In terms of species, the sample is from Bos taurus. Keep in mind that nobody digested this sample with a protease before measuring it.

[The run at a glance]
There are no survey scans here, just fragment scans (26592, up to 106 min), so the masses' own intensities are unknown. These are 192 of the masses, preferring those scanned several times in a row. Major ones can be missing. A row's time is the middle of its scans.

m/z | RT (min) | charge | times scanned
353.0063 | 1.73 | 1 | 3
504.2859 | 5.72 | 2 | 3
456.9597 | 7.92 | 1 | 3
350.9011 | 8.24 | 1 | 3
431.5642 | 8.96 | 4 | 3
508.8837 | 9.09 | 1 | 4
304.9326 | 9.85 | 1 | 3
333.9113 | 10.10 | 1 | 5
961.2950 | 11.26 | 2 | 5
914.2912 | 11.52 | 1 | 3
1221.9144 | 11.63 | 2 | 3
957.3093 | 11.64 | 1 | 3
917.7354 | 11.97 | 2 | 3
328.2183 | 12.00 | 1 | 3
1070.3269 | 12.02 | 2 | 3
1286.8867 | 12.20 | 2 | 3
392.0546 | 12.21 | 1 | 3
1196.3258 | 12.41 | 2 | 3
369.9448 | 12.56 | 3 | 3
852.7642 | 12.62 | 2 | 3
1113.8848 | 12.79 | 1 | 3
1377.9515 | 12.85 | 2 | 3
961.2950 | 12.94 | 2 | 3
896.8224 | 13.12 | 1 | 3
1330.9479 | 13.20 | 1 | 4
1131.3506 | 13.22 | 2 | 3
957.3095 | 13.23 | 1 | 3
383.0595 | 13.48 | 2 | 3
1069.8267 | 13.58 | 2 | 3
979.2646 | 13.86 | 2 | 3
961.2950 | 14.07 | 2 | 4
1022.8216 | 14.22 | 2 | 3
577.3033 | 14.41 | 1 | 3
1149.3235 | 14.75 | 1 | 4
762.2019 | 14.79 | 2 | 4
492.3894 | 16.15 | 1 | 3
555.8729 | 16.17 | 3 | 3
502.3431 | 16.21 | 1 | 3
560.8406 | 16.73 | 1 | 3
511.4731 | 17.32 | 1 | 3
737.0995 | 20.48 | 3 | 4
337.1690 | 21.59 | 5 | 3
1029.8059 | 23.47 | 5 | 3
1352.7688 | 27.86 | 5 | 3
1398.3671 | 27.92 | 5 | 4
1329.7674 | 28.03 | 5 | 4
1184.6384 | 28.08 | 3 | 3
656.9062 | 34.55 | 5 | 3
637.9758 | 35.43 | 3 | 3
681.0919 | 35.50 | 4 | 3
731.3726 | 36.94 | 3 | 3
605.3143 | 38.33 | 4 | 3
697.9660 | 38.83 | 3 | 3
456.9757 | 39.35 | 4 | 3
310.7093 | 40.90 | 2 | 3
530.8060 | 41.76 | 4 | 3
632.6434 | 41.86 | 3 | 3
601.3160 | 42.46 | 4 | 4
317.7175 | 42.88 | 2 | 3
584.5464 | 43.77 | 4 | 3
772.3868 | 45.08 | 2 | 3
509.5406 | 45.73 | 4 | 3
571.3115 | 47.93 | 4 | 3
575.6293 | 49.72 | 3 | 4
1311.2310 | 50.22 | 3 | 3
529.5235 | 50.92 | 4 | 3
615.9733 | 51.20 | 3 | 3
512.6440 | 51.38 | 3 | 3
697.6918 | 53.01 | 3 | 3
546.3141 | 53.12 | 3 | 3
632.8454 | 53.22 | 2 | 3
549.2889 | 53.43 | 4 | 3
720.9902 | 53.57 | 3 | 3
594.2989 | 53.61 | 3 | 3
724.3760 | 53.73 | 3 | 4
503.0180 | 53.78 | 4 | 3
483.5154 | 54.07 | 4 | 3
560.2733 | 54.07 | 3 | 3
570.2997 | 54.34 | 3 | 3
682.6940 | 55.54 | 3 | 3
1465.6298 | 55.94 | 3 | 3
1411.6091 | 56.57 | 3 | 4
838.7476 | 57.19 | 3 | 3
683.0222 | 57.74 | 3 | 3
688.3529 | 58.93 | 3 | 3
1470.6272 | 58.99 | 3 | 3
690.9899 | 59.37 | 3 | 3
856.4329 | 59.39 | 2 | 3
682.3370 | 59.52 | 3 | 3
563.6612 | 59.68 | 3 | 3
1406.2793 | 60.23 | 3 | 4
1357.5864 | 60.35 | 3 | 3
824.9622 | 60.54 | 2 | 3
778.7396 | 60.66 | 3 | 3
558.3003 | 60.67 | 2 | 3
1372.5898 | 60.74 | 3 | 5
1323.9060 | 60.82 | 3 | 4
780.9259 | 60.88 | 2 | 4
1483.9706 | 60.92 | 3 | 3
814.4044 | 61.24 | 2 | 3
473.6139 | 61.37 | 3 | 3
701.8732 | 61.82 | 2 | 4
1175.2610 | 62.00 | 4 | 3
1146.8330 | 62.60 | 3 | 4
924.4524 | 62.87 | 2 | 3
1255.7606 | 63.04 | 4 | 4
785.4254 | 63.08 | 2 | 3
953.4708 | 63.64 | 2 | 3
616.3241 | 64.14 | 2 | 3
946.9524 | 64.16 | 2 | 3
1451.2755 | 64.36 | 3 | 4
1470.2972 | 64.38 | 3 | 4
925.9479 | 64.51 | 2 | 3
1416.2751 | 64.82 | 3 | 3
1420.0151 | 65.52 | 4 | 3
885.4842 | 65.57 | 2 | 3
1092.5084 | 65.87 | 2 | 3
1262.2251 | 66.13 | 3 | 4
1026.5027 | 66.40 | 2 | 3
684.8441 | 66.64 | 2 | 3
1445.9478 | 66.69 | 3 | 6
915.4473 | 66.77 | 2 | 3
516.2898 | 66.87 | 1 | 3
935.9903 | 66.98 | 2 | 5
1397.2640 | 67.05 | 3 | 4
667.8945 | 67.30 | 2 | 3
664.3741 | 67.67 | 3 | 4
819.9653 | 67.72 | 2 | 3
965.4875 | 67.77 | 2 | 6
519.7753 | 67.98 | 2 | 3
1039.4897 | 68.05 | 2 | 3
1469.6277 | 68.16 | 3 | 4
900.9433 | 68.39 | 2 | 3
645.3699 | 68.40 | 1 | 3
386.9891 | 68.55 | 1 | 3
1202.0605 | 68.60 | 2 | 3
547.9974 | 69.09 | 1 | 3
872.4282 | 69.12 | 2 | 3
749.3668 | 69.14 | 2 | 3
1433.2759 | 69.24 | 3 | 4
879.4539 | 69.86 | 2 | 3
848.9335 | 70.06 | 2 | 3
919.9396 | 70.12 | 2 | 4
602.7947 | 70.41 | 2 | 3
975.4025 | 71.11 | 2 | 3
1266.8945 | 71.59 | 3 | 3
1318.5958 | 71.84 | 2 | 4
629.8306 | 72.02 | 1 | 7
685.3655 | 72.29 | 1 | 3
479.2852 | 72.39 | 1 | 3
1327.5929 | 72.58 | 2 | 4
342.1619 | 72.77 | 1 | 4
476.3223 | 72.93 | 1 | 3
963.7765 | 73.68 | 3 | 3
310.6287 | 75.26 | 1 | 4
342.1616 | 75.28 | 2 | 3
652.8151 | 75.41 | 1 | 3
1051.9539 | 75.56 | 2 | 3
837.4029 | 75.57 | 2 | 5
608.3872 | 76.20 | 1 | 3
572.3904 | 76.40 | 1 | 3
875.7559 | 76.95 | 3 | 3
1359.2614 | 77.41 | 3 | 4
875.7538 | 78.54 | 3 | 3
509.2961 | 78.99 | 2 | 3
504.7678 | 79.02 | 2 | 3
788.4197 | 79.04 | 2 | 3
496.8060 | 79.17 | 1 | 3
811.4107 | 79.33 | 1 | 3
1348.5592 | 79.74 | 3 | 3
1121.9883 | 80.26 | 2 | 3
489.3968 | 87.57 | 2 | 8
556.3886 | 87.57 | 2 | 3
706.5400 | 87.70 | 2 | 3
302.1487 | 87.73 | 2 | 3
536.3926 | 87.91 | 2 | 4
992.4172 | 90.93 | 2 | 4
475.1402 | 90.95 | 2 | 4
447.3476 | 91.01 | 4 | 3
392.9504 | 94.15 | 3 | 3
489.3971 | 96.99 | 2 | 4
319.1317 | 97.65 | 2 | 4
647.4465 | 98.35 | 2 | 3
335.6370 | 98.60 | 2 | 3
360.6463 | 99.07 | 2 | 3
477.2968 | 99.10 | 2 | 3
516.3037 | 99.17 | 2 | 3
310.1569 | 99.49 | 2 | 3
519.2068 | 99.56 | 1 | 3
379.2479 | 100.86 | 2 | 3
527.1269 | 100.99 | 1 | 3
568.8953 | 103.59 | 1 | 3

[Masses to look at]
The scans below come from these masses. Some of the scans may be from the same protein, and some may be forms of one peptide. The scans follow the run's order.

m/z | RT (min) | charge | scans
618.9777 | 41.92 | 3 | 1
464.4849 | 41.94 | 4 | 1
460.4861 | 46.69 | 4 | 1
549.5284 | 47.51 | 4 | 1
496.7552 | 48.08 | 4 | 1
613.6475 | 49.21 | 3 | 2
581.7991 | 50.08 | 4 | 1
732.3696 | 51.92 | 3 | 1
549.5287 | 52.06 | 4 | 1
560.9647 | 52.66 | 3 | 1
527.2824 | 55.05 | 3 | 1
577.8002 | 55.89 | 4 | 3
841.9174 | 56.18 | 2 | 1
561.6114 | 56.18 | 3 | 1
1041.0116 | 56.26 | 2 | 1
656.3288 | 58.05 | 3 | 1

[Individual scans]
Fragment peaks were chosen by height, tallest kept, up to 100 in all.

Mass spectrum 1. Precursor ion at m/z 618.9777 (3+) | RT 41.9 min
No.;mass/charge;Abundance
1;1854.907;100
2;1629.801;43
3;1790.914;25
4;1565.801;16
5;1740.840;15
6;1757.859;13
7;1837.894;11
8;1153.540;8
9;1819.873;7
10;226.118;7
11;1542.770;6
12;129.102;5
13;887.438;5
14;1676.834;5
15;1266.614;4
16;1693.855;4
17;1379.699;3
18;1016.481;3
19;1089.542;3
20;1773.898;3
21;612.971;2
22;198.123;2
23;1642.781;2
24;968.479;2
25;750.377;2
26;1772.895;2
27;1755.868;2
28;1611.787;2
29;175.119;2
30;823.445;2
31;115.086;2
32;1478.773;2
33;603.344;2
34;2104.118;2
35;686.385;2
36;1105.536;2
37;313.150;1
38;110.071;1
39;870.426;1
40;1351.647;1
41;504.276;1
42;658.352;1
Labelled peaks:
m/z 175.12: y(1) +R
m/z 504.28: y(4) +ITD
m/z 603.34: y(5) +V
m/z 750.38: y(6) +M[+15.9949]
m/z 887.44: y(7) +H
m/z 1016.48: y(8) +E
m/z 1153.54: y(9) +H
m/z 1266.61: y(10) +I
m/z 1379.70: y(11) +L
m/z 1542.77: y(12) +Y
m/z 1629.80: y(13) +S
m/z 1757.86: y(14) +Q
m/z 226.12: b(2) +PQ
m/z 313.15: b(3) +S
m/z 968.48: b(8)
m/z 1105.54: b(9) +H
m/z 1351.65: b(11) +M[+15.9949]V
m/z 686.39: y(6)-CH4SO
m/z 823.45: y(7)-CH4SO
m/z 1089.54: y(9)-CH4SO
m/z 1478.77: y(12)-CH4SO
m/z 1565.80: y(13)-CH4SO
m/z 1611.79: y(13)-H2O
m/z 1693.86: y(14)-CH4SO
m/z 1740.84: y(14)-NH3
m/z 198.12: a(2)
m/z 612.97: prec-H2O+++
m/z 1854.91: prec
m/z 110.07: Imm-H
Possible sequences:
1) PQSYLIHEHM[+15.9949]VITDR	near certain
Source protein: Integral membrane protein 2B (ITM2B, Q3T0P7)

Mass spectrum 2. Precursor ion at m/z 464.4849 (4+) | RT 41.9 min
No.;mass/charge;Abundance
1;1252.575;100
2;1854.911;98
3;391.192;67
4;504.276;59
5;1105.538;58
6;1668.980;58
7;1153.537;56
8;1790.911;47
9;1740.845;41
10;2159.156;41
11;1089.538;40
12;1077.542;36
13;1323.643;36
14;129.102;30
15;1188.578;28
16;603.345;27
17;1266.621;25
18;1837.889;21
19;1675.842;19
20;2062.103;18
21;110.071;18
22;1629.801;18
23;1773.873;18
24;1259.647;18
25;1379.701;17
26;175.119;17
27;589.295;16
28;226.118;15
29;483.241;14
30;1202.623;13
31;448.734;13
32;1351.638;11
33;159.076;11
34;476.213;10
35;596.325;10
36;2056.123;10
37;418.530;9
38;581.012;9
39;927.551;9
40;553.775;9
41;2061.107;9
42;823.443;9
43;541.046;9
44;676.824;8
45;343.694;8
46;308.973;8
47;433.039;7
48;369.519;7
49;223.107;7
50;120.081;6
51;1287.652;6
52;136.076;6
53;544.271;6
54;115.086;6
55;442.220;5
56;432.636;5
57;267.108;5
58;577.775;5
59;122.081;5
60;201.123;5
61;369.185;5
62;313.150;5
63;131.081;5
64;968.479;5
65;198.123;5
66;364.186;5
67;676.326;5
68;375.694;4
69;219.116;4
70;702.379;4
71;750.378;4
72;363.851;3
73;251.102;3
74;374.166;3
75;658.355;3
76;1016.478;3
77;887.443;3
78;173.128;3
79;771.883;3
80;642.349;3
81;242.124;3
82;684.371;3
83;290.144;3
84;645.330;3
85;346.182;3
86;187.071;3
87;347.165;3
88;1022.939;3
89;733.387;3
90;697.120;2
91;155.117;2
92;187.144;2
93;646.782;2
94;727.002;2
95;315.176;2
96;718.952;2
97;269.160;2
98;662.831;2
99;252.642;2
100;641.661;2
Same neutral mass as scan 1, in a different charge state and at about the same time. The peaks in common include that scan's y(5), y(6), y(7), y(8), y(9), y(10), y(11) and y(13).
Labelled peaks:
m/z 175.12: y(1) +R
m/z 290.14: y(2) +D
m/z 391.19: y(3) +T
m/z 504.28: y(4) +I
m/z 252.64: y(4)++
m/z 603.35: y(5) +V
m/z 750.38: y(6) +M[+15.9949]
m/z 375.69: y(6)++
m/z 887.44: y(7) +H
m/z 1016.48: y(8) +E
m/z 1153.54: y(9) +H
m/z 1266.62: y(10) +I
m/z 1379.70: y(11) +L
m/z 771.88: y(12)++ +Y
m/z 1629.80: y(13) +S
m/z 226.12: b(2) +PQ
m/z 313.15: b(3) +S
m/z 476.21: b(4) +Y
m/z 589.30: b(5) +L
m/z 702.38: b(6) +I
m/z 968.48: b(8) +HE
m/z 1105.54: b(9) +H
m/z 369.19: b(9)+++
m/z 1252.58: b(10) +M[+15.9949]
m/z 1351.64: b(11) +V
m/z 676.33: b(11)++
m/z 374.17: y(3)-NH3
m/z 343.69: y(6)-CH4SO++
m/z 823.44: y(7)-CH4SO
m/z 1089.54: y(9)-CH4SO
m/z 1202.62: y(10)-CH4SO
m/z 1740.85: y(14)-NH3
m/z 684.37: b(6)-H2O
m/z 544.27: b(9)-H2O++
m/z 1188.58: b(10)-CH4SO
m/z 1287.65: b(11)-CH4SO
m/z 198.12: a(2)
m/z 1077.54: a(9)
m/z 1323.64: a(11)
m/z 1854.91: prec
m/z 223.11: int SY-CO
m/z 251.10: int SY
m/z 267.11: int HE
m/z 364.19: int SYL
m/z 110.07: Imm-H
m/z 136.08: Imm-Y
Possible sequences:
1) PQSYLIHEHM[+15.9949]VITDR	near certain
Source protein: Integral membrane protein 2B (ITM2B, Q3T0P7)

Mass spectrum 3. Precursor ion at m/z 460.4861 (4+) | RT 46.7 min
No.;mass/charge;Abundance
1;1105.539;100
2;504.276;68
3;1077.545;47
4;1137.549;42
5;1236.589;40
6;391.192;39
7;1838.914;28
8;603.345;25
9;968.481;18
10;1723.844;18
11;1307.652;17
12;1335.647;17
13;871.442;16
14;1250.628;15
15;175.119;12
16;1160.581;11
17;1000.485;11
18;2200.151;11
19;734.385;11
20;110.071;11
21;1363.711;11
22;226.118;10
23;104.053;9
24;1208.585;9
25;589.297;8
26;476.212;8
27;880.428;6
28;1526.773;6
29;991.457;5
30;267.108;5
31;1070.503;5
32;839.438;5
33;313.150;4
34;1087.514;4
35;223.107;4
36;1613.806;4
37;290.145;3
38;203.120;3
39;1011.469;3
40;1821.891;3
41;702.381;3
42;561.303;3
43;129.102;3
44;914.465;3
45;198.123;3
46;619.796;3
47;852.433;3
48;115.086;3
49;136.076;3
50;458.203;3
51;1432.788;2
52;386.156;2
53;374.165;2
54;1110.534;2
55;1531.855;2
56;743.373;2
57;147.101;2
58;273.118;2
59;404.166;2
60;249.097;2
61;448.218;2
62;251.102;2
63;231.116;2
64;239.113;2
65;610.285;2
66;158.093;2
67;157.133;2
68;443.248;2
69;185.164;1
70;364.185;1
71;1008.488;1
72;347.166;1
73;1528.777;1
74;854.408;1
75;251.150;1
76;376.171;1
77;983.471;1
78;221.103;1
Relative to scan 2, this peptide measures about 16.00 Da lighter. Shared peaks include scan 2's b(6), b(8), b(9), y(1), y(2), y(3), y(4) and y(5). Moved by the same mass: scan 2's b(10) to 1236.59, b(11) to 1335.65, y(6) to 734.39, y(7) to 871.44, y(8) to 1000.49.
Labelled peaks:
m/z 175.12: y(1) +R
m/z 290.15: y(2) +D
m/z 391.19: y(3) +T
m/z 504.28: y(4) +I
m/z 603.35: y(5) +V
m/z 734.39: y(6) +M
m/z 871.44: y(7) +H
m/z 1000.49: y(8) +E
m/z 1137.55: y(9) +H
m/z 1250.63: y(10) +I
m/z 1363.71: y(11) +L
m/z 1526.77: y(12) +Y
m/z 1613.81: y(13) +S
m/z 226.12: b(2) +PQ
m/z 313.15: b(3) +S
m/z 476.21: b(4) +Y
m/z 589.30: b(5) +L
m/z 702.38: b(6) +I
m/z 839.44: b(7) +H
m/z 968.48: b(8) +E
m/z 1105.54: b(9) +H
m/z 1236.59: b(10) +M
m/z 1335.65: b(11) +V
m/z 158.09: y(1)-NH3
m/z 273.12: y(2)-NH3
m/z 374.17: y(3)-NH3
m/z 1723.84: y(14)-H2O
m/z 458.20: b(4)-H2O
m/z 610.29: b(10)-NH3++
m/z 198.12: a(2)
m/z 448.22: a(4)
m/z 561.30: a(5)
m/z 1077.55: a(9)
m/z 1208.59: a(10)
m/z 1307.65: a(11)
m/z 1838.91: prec
m/z 203.12: int MV-CO
m/z 223.11: int SY-CO
m/z 231.12: int MV
m/z 239.11: int HE-CO
m/z 249.10: int HE-H2O
m/z 251.10: int SY
m/z 251.15: int IH
m/z 267.11: int HE
m/z 364.19: int SYL
m/z 386.16: int HEH-H2O
m/z 404.17: int HEH
m/z 104.05: Imm-M
m/z 110.07: Imm-H
m/z 136.08: Imm-Y
Possible sequences:
1) PQSYLIHEHMVITDR	near certain
Source protein: Integral membrane protein 2B (ITM2B, Q3T0P7)

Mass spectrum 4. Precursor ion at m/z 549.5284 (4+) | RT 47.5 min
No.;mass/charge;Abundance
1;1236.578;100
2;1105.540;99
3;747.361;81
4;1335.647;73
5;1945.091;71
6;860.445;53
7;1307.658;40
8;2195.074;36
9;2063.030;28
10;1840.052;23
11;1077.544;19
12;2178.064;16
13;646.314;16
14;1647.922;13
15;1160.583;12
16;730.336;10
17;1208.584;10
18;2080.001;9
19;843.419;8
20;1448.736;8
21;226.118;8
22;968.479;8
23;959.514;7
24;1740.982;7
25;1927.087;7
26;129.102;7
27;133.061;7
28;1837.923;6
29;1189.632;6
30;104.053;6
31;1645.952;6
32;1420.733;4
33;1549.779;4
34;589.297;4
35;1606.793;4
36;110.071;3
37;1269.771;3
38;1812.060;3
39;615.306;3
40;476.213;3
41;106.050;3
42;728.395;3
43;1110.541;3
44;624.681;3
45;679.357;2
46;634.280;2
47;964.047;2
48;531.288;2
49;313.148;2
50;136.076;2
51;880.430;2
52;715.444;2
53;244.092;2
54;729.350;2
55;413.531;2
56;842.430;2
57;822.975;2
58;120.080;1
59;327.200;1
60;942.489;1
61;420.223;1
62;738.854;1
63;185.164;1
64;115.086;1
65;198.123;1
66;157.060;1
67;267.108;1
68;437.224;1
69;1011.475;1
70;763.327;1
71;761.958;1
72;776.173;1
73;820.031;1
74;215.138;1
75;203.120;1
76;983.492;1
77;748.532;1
Relative to scan 3, this peptide measures about 356.17 Da heavier. The peaks in common include scan 3's b(2), b(3), b(4), b(5), b(8), b(9), b(10) and b(11). Moved by the same mass: that scan's y(1) to 531.29 (y(4) here), y(2) to 646.31 (y(5) here), y(3) to 747.36 (y(6) here), y(4) to 860.45 (y(7) here), y(5) to 959.51 (y(8) here).
Labelled peaks:
m/z 133.06: y(1) +N
m/z 531.29: y(4) +RIE
m/z 646.31: y(5) +D
m/z 747.36: y(6) +T
m/z 860.45: y(7) +I
m/z 959.51: y(8) +V
m/z 1606.79: y(13)
m/z 226.12: b(2) +PQ
m/z 313.15: b(3) +S
m/z 476.21: b(4) +Y
m/z 589.30: b(5) +L
m/z 420.22: b(7)++ +IH
m/z 968.48: b(8) +E
m/z 1105.54: b(9) +H
m/z 1236.58: b(10) +M
m/z 1335.65: b(11) +V
m/z 1448.74: b(12) +I
m/z 1549.78: b(13) +T
m/z 2063.03: b(17)
m/z 244.09: y(2)-H2O
m/z 729.35: y(6)-H2O
m/z 730.34: y(6)-NH3
m/z 842.43: y(7)-H2O
m/z 843.42: y(7)-NH3
m/z 942.49: y(8)-NH3
m/z 738.85: y(12)-NH3++
m/z 198.12: a(2)
m/z 1077.54: a(9)
m/z 1208.58: a(10)
m/z 1307.66: a(11)
m/z 1420.73: a(12)
m/z 2195.07: prec
m/z 215.14: int IT
m/z 267.11: int HE
m/z 104.05: Imm-M
m/z 110.07: Imm-H
m/z 136.08: Imm-Y
Possible sequences:
1) PQSYLIHEHMVITDRIEN	near certain
Source protein: Integral membrane protein 2B (ITM2B, Q3T0P7)

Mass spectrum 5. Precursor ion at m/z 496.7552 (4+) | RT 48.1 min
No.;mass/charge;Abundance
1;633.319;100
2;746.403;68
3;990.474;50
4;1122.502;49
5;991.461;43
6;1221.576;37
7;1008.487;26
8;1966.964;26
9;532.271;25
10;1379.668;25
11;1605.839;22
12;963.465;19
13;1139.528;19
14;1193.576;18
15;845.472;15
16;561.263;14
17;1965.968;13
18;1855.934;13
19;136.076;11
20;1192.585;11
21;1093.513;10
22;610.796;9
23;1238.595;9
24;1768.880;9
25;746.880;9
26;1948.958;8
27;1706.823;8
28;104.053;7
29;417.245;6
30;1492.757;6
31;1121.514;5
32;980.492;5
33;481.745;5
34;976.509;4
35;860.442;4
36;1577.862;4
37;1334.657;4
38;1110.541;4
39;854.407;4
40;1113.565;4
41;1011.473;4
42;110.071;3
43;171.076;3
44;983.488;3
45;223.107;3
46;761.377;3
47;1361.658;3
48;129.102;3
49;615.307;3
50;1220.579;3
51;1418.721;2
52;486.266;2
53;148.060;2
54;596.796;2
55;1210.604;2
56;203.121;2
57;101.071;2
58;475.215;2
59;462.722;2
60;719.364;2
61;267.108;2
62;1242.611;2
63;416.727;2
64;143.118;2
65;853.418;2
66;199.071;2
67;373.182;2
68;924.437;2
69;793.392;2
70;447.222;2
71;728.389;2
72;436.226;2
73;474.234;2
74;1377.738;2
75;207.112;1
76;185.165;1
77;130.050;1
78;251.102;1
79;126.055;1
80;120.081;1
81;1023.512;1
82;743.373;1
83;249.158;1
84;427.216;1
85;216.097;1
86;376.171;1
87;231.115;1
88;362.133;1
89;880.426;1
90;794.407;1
Labelled peaks:
m/z 148.06: y(1) +E
m/z 417.25: y(3) +RI
m/z 532.27: y(4) +D
m/z 633.32: y(5) +T
m/z 746.40: y(6) +I
m/z 845.47: y(7) +V
m/z 976.51: y(8) +M
m/z 1113.57: y(9) +H
m/z 1242.61: y(10) +E
m/z 1379.67: y(11) +H
m/z 1492.76: y(12) +I
m/z 746.88: y(12)++
m/z 1605.84: y(13) +L
m/z 1855.93: y(15) +SY
m/z 216.10: b(2) +QS
m/z 1008.49: b(8)
m/z 1139.53: b(9) +M
m/z 1238.60: b(10) +V
m/z 130.05: y(1)-H2O
m/z 615.31: y(5)-H2O
m/z 728.39: y(6)-H2O
m/z 1361.66: y(11)-H2O
m/z 199.07: b(2)-NH3
m/z 362.13: b(3)-NH3
m/z 474.23: b(4)-H2O
m/z 475.22: b(4)-NH3
m/z 853.42: b(7)-H2O
m/z 854.41: b(7)-NH3
m/z 427.22: b(7)-H2O++
m/z 990.47: b(8)-H2O
m/z 991.46: b(8)-NH3
m/z 1121.51: b(9)-H2O
m/z 1122.50: b(9)-NH3
m/z 561.26: b(9)-H2O++
m/z 1220.58: b(10)-H2O
m/z 1221.58: b(10)-NH3
m/z 610.80: b(10)-H2O++
m/z 1334.66: b(11)-NH3
m/z 1706.82: b(14)-NH3
m/z 101.07: a(1)
m/z 980.49: a(8)
m/z 1210.60: a(10)
m/z 203.12: int MV-CO
m/z 223.11: int SY-CO
m/z 231.12: int MV
m/z 251.10: int SY
m/z 267.11: int HE
m/z 373.18: int TDR
m/z 486.27: int ITDR
m/z 104.05: Imm-M
m/z 110.07: Imm-H
m/z 136.08: Imm-Y
Possible sequences:
1) QSYLIHEHMVITDRIE	near certain
Source protein: Integral membrane protein 2B (ITM2B, Q3T0P7)

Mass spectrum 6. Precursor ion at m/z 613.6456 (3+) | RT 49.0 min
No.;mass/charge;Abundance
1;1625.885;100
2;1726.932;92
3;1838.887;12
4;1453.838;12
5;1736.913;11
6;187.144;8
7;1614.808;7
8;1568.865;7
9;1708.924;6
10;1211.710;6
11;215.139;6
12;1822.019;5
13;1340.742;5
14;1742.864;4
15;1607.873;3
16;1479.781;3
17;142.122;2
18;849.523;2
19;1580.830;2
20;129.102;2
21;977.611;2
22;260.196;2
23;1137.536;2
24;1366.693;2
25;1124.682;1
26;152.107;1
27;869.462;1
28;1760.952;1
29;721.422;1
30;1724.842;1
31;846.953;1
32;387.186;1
Labelled peaks:
m/z 1137.54: y(9)
m/z 1724.84: y(14)-NH3
Possible sequences:
1) PQSYLIHEHMVITDR	toss-up
Source protein: Integral membrane protein 2B (ITM2B, Q3T0P7), if the peptide is right
Likely also present: LTGDLESFKKQSFVLK (3+, m/z 614.01): b(2) 215.14, y(2) 260.20, b(4) 387.19, y(6) 721.42, y(7) 849.52, y(8) 977.61, y(9) 1124.68, y(10) 1211.71, y(12) 1453.84, y(13) 1568.87, b(14) 1580.83, y(14) 1625.89, y(15) 1726.93

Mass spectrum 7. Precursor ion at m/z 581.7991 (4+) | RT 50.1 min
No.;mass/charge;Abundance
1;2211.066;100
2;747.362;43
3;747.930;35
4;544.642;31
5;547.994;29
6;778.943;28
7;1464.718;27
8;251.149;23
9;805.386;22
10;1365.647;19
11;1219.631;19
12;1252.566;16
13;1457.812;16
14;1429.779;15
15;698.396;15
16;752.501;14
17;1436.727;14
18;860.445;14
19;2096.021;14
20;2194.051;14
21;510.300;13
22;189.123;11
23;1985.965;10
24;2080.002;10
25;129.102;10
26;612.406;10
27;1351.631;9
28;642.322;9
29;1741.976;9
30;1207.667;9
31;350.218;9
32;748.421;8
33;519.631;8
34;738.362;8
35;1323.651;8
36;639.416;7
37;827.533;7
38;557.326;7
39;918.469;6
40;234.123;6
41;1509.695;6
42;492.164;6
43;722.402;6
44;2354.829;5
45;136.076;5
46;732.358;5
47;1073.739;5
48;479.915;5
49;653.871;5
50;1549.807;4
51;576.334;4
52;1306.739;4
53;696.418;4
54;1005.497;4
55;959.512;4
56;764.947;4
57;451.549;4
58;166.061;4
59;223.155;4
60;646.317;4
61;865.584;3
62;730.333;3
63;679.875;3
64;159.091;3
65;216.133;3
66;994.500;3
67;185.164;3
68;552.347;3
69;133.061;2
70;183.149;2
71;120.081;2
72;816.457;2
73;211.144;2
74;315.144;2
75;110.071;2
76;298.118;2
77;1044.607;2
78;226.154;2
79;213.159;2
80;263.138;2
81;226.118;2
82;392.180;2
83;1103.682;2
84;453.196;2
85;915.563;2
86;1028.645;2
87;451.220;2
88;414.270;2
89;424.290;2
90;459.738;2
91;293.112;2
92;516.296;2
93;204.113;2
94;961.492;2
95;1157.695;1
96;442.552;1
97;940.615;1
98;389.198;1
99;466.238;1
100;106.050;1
Compared with scan 4, the neutral mass is about 129.08 Da heavier. Recurring here: scan 4's y(1), y(5), y(6), y(7) and y(8). Shifted by that mass: scan 4's b(10) to 1365.65 (b(11) here), b(11) to 1464.72 (b(12) here).
Labelled peaks:
m/z 133.06: y(1) +N
m/z 646.32: y(5)
m/z 747.36: y(6) +T
m/z 860.45: y(7) +I
m/z 959.51: y(8) +V
m/z 1509.70: y(12)
m/z 1985.97: y(16)
m/z 2211.07: y(18) +PQ
m/z 211.14: b(2) +LP
m/z 1365.65: b(11)
m/z 1464.72: b(12) +V
m/z 315.14: y(5)-NH3++
m/z 730.33: y(6)-NH3
m/z 2096.02: y(17)-H2O
m/z 2194.05: y(18)-NH3
m/z 183.15: a(2)
m/z 1436.73: a(12)
m/z 110.07: Imm-H
m/z 136.08: Imm-Y
Possible sequences:
1) LPQSYLIHEHM[+15.9949]VITDRIEN	near certain
Source protein: Integral membrane protein 2B (ITM2B, Q3T0P7)

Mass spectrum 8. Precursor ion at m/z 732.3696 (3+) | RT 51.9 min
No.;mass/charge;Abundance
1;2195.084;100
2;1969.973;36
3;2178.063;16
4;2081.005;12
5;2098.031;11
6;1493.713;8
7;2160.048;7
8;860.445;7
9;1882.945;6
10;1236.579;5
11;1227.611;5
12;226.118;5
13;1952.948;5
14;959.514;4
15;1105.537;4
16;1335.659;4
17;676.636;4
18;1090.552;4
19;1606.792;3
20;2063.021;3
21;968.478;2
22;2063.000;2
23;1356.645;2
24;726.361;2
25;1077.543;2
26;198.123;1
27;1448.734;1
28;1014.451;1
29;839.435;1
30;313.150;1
The same neutral mass as scan 4, in a different charge state, but 4 min later. The peaks in common include scan 4's b(9), b(10), b(11), b(12), b(17), y(7), y(8) and y(13).
Labelled peaks:
m/z 860.45: y(7)
m/z 959.51: y(8) +V
m/z 1090.55: y(9) +M
m/z 1227.61: y(10) +H
m/z 1356.65: y(11) +E
m/z 1493.71: y(12) +H
m/z 1606.79: y(13) +I
m/z 1882.95: y(15) +YL
m/z 1969.97: y(16) +S
m/z 2098.03: y(17) +Q
m/z 226.12: b(2) +PQ
m/z 313.15: b(3) +S
m/z 839.44: b(7)
m/z 968.48: b(8) +E
m/z 1105.54: b(9) +H
m/z 1236.58: b(10) +M
m/z 1335.66: b(11) +V
m/z 1448.73: b(12) +I
m/z 2063.02: b(17)
m/z 1952.95: y(16)-NH3
m/z 2081.01: y(17)-NH3
m/z 198.12: a(2)
m/z 1077.54: a(9)
m/z 726.36: prec-H2O+++
m/z 2195.08: prec
Possible sequences:
1) PQSYLIHEHMVITDRIEN	near certain
Source protein: Integral membrane protein 2B (ITM2B, Q3T0P7)

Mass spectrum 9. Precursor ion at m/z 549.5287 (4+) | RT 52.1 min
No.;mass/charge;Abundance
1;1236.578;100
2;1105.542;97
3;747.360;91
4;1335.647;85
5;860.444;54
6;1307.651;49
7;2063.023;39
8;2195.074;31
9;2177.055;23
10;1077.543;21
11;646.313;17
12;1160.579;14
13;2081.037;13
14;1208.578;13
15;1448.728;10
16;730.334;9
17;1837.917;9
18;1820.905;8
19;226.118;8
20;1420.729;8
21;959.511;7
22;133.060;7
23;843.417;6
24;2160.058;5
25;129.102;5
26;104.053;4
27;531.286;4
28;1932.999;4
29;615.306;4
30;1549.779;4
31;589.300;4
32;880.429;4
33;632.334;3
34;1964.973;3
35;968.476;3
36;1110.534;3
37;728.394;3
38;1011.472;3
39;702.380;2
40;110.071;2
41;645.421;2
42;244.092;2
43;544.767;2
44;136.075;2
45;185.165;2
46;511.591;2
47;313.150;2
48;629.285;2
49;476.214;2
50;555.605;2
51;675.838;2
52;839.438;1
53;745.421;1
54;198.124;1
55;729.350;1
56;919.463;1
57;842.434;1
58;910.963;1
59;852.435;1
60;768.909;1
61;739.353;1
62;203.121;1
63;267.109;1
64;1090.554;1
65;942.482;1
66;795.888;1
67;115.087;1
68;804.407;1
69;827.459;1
Same precursor as scan 4, but 5 min later. Recurring here: scan 4's b(13), b(17), y(1), y(4), y(5), y(6), y(7) and y(8).
Labelled peaks:
m/z 133.06: y(1) +N
m/z 531.29: y(4) +RIE
m/z 646.31: y(5) +D
m/z 747.36: y(6) +T
m/z 860.44: y(7) +I
m/z 959.51: y(8) +V
m/z 1090.55: y(9) +M
m/z 226.12: b(2) +PQ
m/z 313.15: b(3) +S
m/z 476.21: b(4) +Y
m/z 589.30: b(5) +L
m/z 702.38: b(6) +I
m/z 839.44: b(7) +H
m/z 968.48: b(8) +E
m/z 1105.54: b(9) +H
m/z 1236.58: b(10) +M
m/z 1335.65: b(11) +V
m/z 1448.73: b(12) +I
m/z 1549.78: b(13) +T
m/z 555.61: b(14)+++ +D
m/z 1820.91: b(15) +R
m/z 910.96: b(15)++
m/z 2063.02: b(17) +IE
m/z 244.09: y(2)-H2O
m/z 629.29: y(5)-NH3
m/z 729.35: y(6)-H2O
m/z 730.33: y(6)-NH3
m/z 842.43: y(7)-H2O
m/z 843.42: y(7)-NH3
m/z 942.48: y(8)-NH3
m/z 198.12: a(2)
m/z 1077.54: a(9)
m/z 1208.58: a(10)
m/z 1307.65: a(11)
m/z 1420.73: a(12)
m/z 2195.07: prec
m/z 267.11: int HE
m/z 104.05: Imm-M
m/z 110.07: Imm-H
m/z 136.08: Imm-Y
Possible sequences:
1) PQSYLIHEHMVITDRIEN	near certain
Source protein: Integral membrane protein 2B (ITM2B, Q3T0P7)

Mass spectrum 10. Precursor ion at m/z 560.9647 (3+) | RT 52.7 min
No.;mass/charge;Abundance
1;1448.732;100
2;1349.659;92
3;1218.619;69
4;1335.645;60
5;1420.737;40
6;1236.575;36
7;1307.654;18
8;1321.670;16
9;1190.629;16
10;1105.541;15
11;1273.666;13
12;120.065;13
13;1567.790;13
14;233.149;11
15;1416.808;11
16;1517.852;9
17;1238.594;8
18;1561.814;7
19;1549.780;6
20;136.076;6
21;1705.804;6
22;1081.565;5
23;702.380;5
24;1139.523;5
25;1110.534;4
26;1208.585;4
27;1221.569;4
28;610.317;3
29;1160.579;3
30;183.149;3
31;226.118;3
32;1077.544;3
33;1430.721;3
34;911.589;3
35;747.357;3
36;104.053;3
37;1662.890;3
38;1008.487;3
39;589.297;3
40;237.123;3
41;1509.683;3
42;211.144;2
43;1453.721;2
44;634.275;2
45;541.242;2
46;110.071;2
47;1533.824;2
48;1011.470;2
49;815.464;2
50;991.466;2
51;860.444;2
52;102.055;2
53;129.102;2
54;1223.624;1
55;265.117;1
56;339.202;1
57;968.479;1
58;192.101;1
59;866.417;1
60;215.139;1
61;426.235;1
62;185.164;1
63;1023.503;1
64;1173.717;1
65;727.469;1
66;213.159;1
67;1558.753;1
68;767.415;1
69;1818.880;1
Against scan 7, this peptide measures about 643.30 Da lighter. Shared peaks include that scan's b(2). Moved by the same mass: scan 7's y(12) to 866.42 (y(7) here), y(18) to 1567.79 (y(13) here).
Labelled peaks:
m/z 120.07: y(1) +T
m/z 233.15: y(2) +I
m/z 866.42: y(7)
m/z 1567.79: y(13)
m/z 211.14: b(2) +LP
m/z 339.20: b(3) +Q
m/z 426.24: b(4) +S
m/z 589.30: b(5) +Y
m/z 702.38: b(6) +L
m/z 815.46: b(7) +I
m/z 1081.57: b(9) +HE
m/z 1218.62: b(10) +H
m/z 1349.66: b(11) +M
m/z 1448.73: b(12) +V
m/z 1561.81: b(13) +I
m/z 102.06: y(1)-H2O
m/z 215.14: y(2)-H2O
m/z 1453.72: y(12)-NH3
m/z 1549.78: y(13)-H2O
m/z 1430.72: b(12)-H2O
m/z 183.15: a(2)
m/z 1190.63: a(10)
m/z 1321.67: a(11)
m/z 1420.74: a(12)
m/z 1533.82: a(13)
m/z 185.16: int VI-CO
m/z 213.16: int VI
m/z 226.12: int PQ
m/z 104.05: Imm-M
m/z 110.07: Imm-H
m/z 136.08: Imm-Y
Possible sequences:
1) LPQSYLIHEHMVIT	near certain
Source protein: Integral membrane protein 2B (ITM2B, Q3T0P7)

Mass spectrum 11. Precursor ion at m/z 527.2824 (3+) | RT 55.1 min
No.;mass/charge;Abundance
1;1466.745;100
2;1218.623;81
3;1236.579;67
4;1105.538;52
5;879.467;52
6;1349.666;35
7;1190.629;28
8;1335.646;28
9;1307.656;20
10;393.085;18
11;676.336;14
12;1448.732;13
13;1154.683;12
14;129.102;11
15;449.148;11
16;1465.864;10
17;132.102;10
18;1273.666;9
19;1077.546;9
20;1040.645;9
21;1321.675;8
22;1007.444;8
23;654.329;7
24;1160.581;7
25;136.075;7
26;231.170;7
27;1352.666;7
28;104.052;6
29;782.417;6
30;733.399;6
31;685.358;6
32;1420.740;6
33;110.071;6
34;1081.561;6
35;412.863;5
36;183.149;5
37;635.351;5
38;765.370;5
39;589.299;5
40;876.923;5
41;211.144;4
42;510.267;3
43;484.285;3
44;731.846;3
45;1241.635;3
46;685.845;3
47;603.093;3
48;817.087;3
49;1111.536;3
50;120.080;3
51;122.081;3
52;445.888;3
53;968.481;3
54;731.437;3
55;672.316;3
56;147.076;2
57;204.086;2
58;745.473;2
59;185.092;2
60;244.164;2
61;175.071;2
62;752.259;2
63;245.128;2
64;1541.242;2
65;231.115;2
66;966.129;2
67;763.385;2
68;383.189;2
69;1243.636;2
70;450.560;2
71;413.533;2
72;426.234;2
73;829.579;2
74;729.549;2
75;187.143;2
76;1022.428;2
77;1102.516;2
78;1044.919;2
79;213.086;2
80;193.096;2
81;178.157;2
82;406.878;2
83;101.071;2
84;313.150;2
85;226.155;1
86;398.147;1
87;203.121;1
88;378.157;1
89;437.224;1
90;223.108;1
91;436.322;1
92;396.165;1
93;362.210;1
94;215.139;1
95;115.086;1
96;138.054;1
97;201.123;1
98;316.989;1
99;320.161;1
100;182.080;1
Compared with scan 10, the neutral mass is about 101.05 Da lighter. Shared peaks include scan 10's b(2), b(4), b(5), b(9), b(10), b(11) and b(12). Moved by the same mass: scan 10's y(2) to 132.10 (y(1) here), y(7) to 765.37 (y(6) here), y(13) to 1466.75 (y(12) here).
Labelled peaks:
m/z 132.10: y(1) +I
m/z 231.17: y(2) +V
m/z 362.21: y(3) +M
m/z 765.37: y(6) +HEH
m/z 383.19: y(6)++
m/z 1241.64: y(10)
m/z 1466.75: y(12) +PQ
m/z 211.14: b(2) +LP
m/z 426.23: b(4) +QS
m/z 589.30: b(5) +Y
m/z 1081.56: b(9)
m/z 1218.62: b(10) +H
m/z 1349.67: b(11) +M
m/z 1448.73: b(12) +V
m/z 1352.67: y(11)-NH3
m/z 183.15: a(2)
m/z 1190.63: a(10)
m/z 1321.68: a(11)
m/z 1420.74: a(12)
m/z 313.15: int PQS
m/z 398.15: int EHM
m/z 101.07: Imm-Q
m/z 104.05: Imm-M
m/z 110.07: Imm-H
m/z 136.08: Imm-Y
Possible sequences:
1) LPQSYLIHEHMVI	near certain
Source protein: Integral membrane protein 2B (ITM2B, Q3T0P7)

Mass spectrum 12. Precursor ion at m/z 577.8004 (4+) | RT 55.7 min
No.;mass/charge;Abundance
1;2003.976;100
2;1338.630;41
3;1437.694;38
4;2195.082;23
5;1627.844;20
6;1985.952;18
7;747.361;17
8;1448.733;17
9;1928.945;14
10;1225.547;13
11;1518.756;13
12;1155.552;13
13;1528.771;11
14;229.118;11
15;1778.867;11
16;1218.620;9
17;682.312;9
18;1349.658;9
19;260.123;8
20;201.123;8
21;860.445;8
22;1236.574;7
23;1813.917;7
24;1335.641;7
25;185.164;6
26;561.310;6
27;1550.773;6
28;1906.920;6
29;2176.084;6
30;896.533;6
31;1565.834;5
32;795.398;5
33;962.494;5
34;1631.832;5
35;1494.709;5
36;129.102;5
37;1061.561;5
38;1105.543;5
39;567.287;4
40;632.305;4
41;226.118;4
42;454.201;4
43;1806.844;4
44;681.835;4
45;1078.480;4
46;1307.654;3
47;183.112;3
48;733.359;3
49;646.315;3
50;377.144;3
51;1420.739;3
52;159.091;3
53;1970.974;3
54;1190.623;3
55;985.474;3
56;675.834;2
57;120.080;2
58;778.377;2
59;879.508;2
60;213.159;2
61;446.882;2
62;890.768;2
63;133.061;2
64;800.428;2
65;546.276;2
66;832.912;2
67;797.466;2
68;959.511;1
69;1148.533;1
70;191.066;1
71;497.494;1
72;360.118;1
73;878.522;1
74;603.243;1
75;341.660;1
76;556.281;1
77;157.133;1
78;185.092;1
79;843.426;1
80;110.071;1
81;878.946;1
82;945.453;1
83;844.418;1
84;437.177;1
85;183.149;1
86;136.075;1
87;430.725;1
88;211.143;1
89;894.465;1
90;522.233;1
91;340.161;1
Against scan 7, this peptide measures about 15.99 Da lighter. Recurring here: that scan's b(2), y(1), y(5), y(6), y(7) and y(8). Shifted by that mass: scan 7's b(11) to 1349.66, b(12) to 1448.73, y(18) to 2195.08.
Labelled peaks:
m/z 133.06: y(1) +N
m/z 646.32: y(5)
m/z 747.36: y(6) +T
m/z 860.45: y(7) +I
m/z 430.73: y(7)++
m/z 959.51: y(8) +V
m/z 2195.08: y(18)
m/z 211.14: b(2) +LP
m/z 1218.62: b(10)
m/z 1349.66: b(11) +M
m/z 1448.73: b(12) +V
m/z 843.43: y(7)-NH3
m/z 1338.63: y(11)-H2O
m/z 183.15: a(2)
m/z 1190.62: a(10)
m/z 1420.74: a(12)
m/z 110.07: Imm-H
m/z 136.08: Imm-Y
Possible sequences:
1) LPQSYLIHEHMVITDRIEN	very likely
Source protein: Integral membrane protein 2B (ITM2B, Q3T0P7)

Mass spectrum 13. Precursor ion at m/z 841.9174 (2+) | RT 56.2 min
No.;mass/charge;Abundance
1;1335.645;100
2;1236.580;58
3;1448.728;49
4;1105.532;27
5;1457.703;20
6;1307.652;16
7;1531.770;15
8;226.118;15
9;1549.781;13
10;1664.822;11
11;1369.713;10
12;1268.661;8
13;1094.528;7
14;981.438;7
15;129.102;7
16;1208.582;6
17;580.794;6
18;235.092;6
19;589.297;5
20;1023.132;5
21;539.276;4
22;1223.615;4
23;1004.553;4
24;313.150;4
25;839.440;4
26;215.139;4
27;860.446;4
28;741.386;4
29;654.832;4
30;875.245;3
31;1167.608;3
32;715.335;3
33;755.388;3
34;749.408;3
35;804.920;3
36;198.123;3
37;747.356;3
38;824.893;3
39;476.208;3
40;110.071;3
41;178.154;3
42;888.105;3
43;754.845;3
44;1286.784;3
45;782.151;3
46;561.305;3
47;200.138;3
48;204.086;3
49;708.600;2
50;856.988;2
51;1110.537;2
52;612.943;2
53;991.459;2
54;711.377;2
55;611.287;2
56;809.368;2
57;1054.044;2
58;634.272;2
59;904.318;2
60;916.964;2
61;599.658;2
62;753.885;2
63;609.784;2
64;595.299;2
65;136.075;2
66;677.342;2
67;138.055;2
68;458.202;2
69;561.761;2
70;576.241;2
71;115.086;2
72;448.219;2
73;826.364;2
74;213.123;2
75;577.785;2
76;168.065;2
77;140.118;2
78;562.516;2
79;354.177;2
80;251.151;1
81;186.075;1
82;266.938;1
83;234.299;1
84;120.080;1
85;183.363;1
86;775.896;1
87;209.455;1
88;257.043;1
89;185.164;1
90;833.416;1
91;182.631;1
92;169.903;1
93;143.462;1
Relative to scan 3, the neutral mass is about 156.10 Da lighter. Shared peaks include that scan's b(2), b(3), b(4), b(5), b(7), b(9), b(10) and b(11). Shifted by that mass: that scan's y(3) to 235.09 (y(2) here), y(7) to 715.34 (y(6) here), y(9) to 981.44 (y(8) here), y(10) to 1094.53 (y(9) here), y(13) to 1457.70 (y(12) here).
Labelled peaks:
m/z 235.09: y(2) +TD
m/z 715.34: y(6)
m/z 981.44: y(8) +HE
m/z 1094.53: y(9) +I
m/z 1457.70: y(12) +SYL
m/z 226.12: b(2) +PQ
m/z 313.15: b(3) +S
m/z 476.21: b(4) +Y
m/z 589.30: b(5) +L
m/z 839.44: b(7) +IH
m/z 1105.53: b(9) +EH
m/z 1236.58: b(10) +M
m/z 1335.65: b(11) +V
m/z 1448.73: b(12) +I
m/z 1549.78: b(13) +T
m/z 826.36: y(7)-H2O
m/z 595.30: y(10)-H2O++
m/z 458.20: b(4)-H2O
m/z 609.78: b(10)-H2O++
m/z 1531.77: b(13)-H2O
m/z 198.12: a(2)
m/z 448.22: a(4)
m/z 1208.58: a(10)
m/z 1307.65: a(11)
m/z 215.14: int IT
m/z 251.15: int IH
m/z 110.07: Imm-H
m/z 136.08: Imm-Y
Possible sequences:
1) PQSYLIHEHMVITD	near certain
Source protein: Integral membrane protein 2B (ITM2B, Q3T0P7)

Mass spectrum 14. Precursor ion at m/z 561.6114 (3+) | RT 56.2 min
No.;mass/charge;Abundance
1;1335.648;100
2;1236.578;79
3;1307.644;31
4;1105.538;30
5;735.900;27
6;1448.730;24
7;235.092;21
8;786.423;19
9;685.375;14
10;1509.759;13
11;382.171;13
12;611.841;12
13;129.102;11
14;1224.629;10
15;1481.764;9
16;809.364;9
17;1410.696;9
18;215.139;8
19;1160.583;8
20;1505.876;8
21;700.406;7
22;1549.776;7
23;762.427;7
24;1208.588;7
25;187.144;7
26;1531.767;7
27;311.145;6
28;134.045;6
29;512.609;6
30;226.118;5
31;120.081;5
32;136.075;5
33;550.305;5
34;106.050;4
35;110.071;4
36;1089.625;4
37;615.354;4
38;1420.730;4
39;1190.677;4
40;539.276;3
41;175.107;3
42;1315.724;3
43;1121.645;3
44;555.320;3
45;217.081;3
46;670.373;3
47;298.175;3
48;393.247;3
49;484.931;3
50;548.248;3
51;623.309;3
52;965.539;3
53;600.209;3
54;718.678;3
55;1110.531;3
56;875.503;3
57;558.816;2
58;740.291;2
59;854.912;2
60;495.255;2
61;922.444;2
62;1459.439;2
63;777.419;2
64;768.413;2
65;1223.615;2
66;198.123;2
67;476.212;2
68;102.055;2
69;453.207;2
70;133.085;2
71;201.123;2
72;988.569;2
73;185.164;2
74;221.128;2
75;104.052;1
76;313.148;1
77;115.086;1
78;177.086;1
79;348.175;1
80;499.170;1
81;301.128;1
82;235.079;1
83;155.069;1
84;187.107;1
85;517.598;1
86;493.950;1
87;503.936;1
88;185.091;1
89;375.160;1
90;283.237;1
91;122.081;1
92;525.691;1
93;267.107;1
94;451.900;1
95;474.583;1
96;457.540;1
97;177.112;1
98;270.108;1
The same neutral mass as scan 13, at another charge and at about the same time. Recurring here: scan 13's b(3), b(4), b(9), b(10), b(11), b(12), b(13) and y(2).
Labelled peaks:
m/z 134.05: y(1) +D
m/z 235.09: y(2) +T
m/z 348.18: y(3) +I
m/z 226.12: b(2) +PQ
m/z 313.15: b(3) +S
m/z 476.21: b(4) +Y
m/z 1105.54: b(9)
m/z 1236.58: b(10) +M
m/z 1335.65: b(11) +V
m/z 1448.73: b(12) +I
m/z 1549.78: b(13) +T
m/z 217.08: y(2)-H2O
m/z 1531.77: b(13)-H2O
m/z 198.12: a(2)
m/z 1208.59: a(10)
m/z 1307.64: a(11)
m/z 1420.73: a(12)
m/z 187.14: int IT-CO
m/z 215.14: int IT
m/z 267.11: int HE
m/z 102.06: Imm-E
m/z 104.05: Imm-M
m/z 110.07: Imm-H
m/z 136.08: Imm-Y
Possible sequences:
1) PQSYLIHEHMVITD	near certain
Source protein: Integral membrane protein 2B (ITM2B, Q3T0P7)

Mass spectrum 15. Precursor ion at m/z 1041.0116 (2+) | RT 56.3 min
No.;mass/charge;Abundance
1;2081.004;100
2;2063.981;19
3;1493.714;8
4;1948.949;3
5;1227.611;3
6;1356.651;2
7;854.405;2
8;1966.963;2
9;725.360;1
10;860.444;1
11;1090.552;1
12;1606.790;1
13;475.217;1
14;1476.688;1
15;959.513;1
Relative to scan 4, the neutral mass is about 114.08 Da lighter. Recurring here: that scan's y(7), y(8) and y(13). Shifted by that mass: scan 4's b(5) to 475.22 (b(4) here), b(8) to 854.41 (b(7) here), b(17) to 1948.95 (b(16) here).
Labelled peaks:
m/z 860.44: y(7)
m/z 959.51: y(8) +V
m/z 1090.55: y(9) +M
m/z 1227.61: y(10) +H
m/z 1356.65: y(11) +E
m/z 1493.71: y(12) +H
m/z 1606.79: y(13) +I
m/z 475.22: b(4)
m/z 725.36: b(6) +IH
m/z 854.41: b(7) +E
m/z 1948.95: b(16)
m/z 1476.69: y(12)-NH3
m/z 2081.00: prec
Possible sequences:
1) [-17.0265]-QSYLIHEHMVITDRIEN	near certain
Source protein: Integral membrane protein 2B (ITM2B, Q3T0P7)

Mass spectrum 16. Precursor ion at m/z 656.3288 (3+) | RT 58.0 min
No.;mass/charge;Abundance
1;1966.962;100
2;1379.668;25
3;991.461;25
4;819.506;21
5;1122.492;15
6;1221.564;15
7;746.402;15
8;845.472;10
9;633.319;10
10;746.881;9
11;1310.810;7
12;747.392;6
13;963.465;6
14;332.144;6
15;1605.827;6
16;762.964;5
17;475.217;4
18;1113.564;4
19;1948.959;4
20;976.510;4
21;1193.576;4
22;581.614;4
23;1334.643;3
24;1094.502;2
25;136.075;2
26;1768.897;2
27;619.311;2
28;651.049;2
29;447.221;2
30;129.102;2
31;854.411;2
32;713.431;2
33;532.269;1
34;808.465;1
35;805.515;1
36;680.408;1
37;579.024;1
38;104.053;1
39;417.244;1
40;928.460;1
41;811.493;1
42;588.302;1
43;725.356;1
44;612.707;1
Compared with scan 5, the neutral mass is about 17.03 Da lighter. Shared peaks include that scan's y(5), y(6), y(7), y(8), y(9), y(11), y(12)++ and y(13). Moved by the same mass: scan 5's b(8) to 991.46, b(9) to 1122.49, b(10) to 1221.56.
Labelled peaks:
m/z 417.24: y(3) +RIE
m/z 532.27: y(4) +D
m/z 633.32: y(5) +T
m/z 746.40: y(6) +I
m/z 845.47: y(7) +V
m/z 976.51: y(8) +M
m/z 1113.56: y(9) +H
m/z 1379.67: y(11) +HE
m/z 746.88: y(12)++ +I
m/z 1605.83: y(13) +L
m/z 1768.90: y(14) +Y
m/z 928.46: y(15)++ +S
m/z 619.31: y(15)+++
m/z 475.22: b(4)
m/z 588.30: b(5) +I
m/z 725.36: b(6) +H
m/z 854.41: b(7) +E
m/z 991.46: b(8) +H
m/z 1122.49: b(9) +M
m/z 1221.56: b(10) +V
m/z 1334.64: b(11) +I
m/z 447.22: a(4)
m/z 963.47: a(8)
m/z 1094.50: a(9)
m/z 1193.58: a(10)
m/z 1966.96: prec
m/z 104.05: Imm-M
m/z 136.08: Imm-Y
Possible sequences:
1) [-17.0265]-QSYLIHEHMVITDRIE	near certain
Source protein: Integral membrane protein 2B (ITM2B, Q3T0P7)

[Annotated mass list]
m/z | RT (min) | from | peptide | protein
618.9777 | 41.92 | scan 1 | PQSYLIHEHM[+15.9949]VITDR | ITM2B
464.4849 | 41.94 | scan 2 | PQSYLIHEHM[+15.9949]VITDR | ITM2B
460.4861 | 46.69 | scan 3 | PQSYLIHEHMVITDR | ITM2B
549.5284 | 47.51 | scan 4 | PQSYLIHEHMVITDRIEN | ITM2B
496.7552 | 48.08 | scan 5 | QSYLIHEHMVITDRIE | ITM2B
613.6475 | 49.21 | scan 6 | PQSYLIHEHMVITDR (uncertain) | ITM2B, if the peptide is right
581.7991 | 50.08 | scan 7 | LPQSYLIHEHM[+15.9949]VITDRIEN | ITM2B
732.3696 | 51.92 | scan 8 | PQSYLIHEHMVITDRIEN | ITM2B
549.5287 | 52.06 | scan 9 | PQSYLIHEHMVITDRIEN | ITM2B
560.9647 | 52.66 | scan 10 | LPQSYLIHEHMVIT | ITM2B
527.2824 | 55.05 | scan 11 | LPQSYLIHEHMVI | ITM2B
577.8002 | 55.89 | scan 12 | LPQSYLIHEHMVITDRIEN | ITM2B
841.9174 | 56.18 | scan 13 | PQSYLIHEHMVITD | ITM2B
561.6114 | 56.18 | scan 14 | PQSYLIHEHMVITD | ITM2B
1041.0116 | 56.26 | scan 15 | [-17.0265]-QSYLIHEHMVITDRIEN | ITM2B
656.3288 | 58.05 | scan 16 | [-17.0265]-QSYLIHEHMVITDRIE | ITM2B

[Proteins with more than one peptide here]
- Scans 1, 2, 3, 4, 5, 7, 8, 9, 10, 11, 12, 13, 14, 15 and 16: 8 peptides of Integral membrane protein 2B (ITM2B, Q3T0P7). These scans cover residues 193-211 of its 266 residues. Scan 6 may belong here too.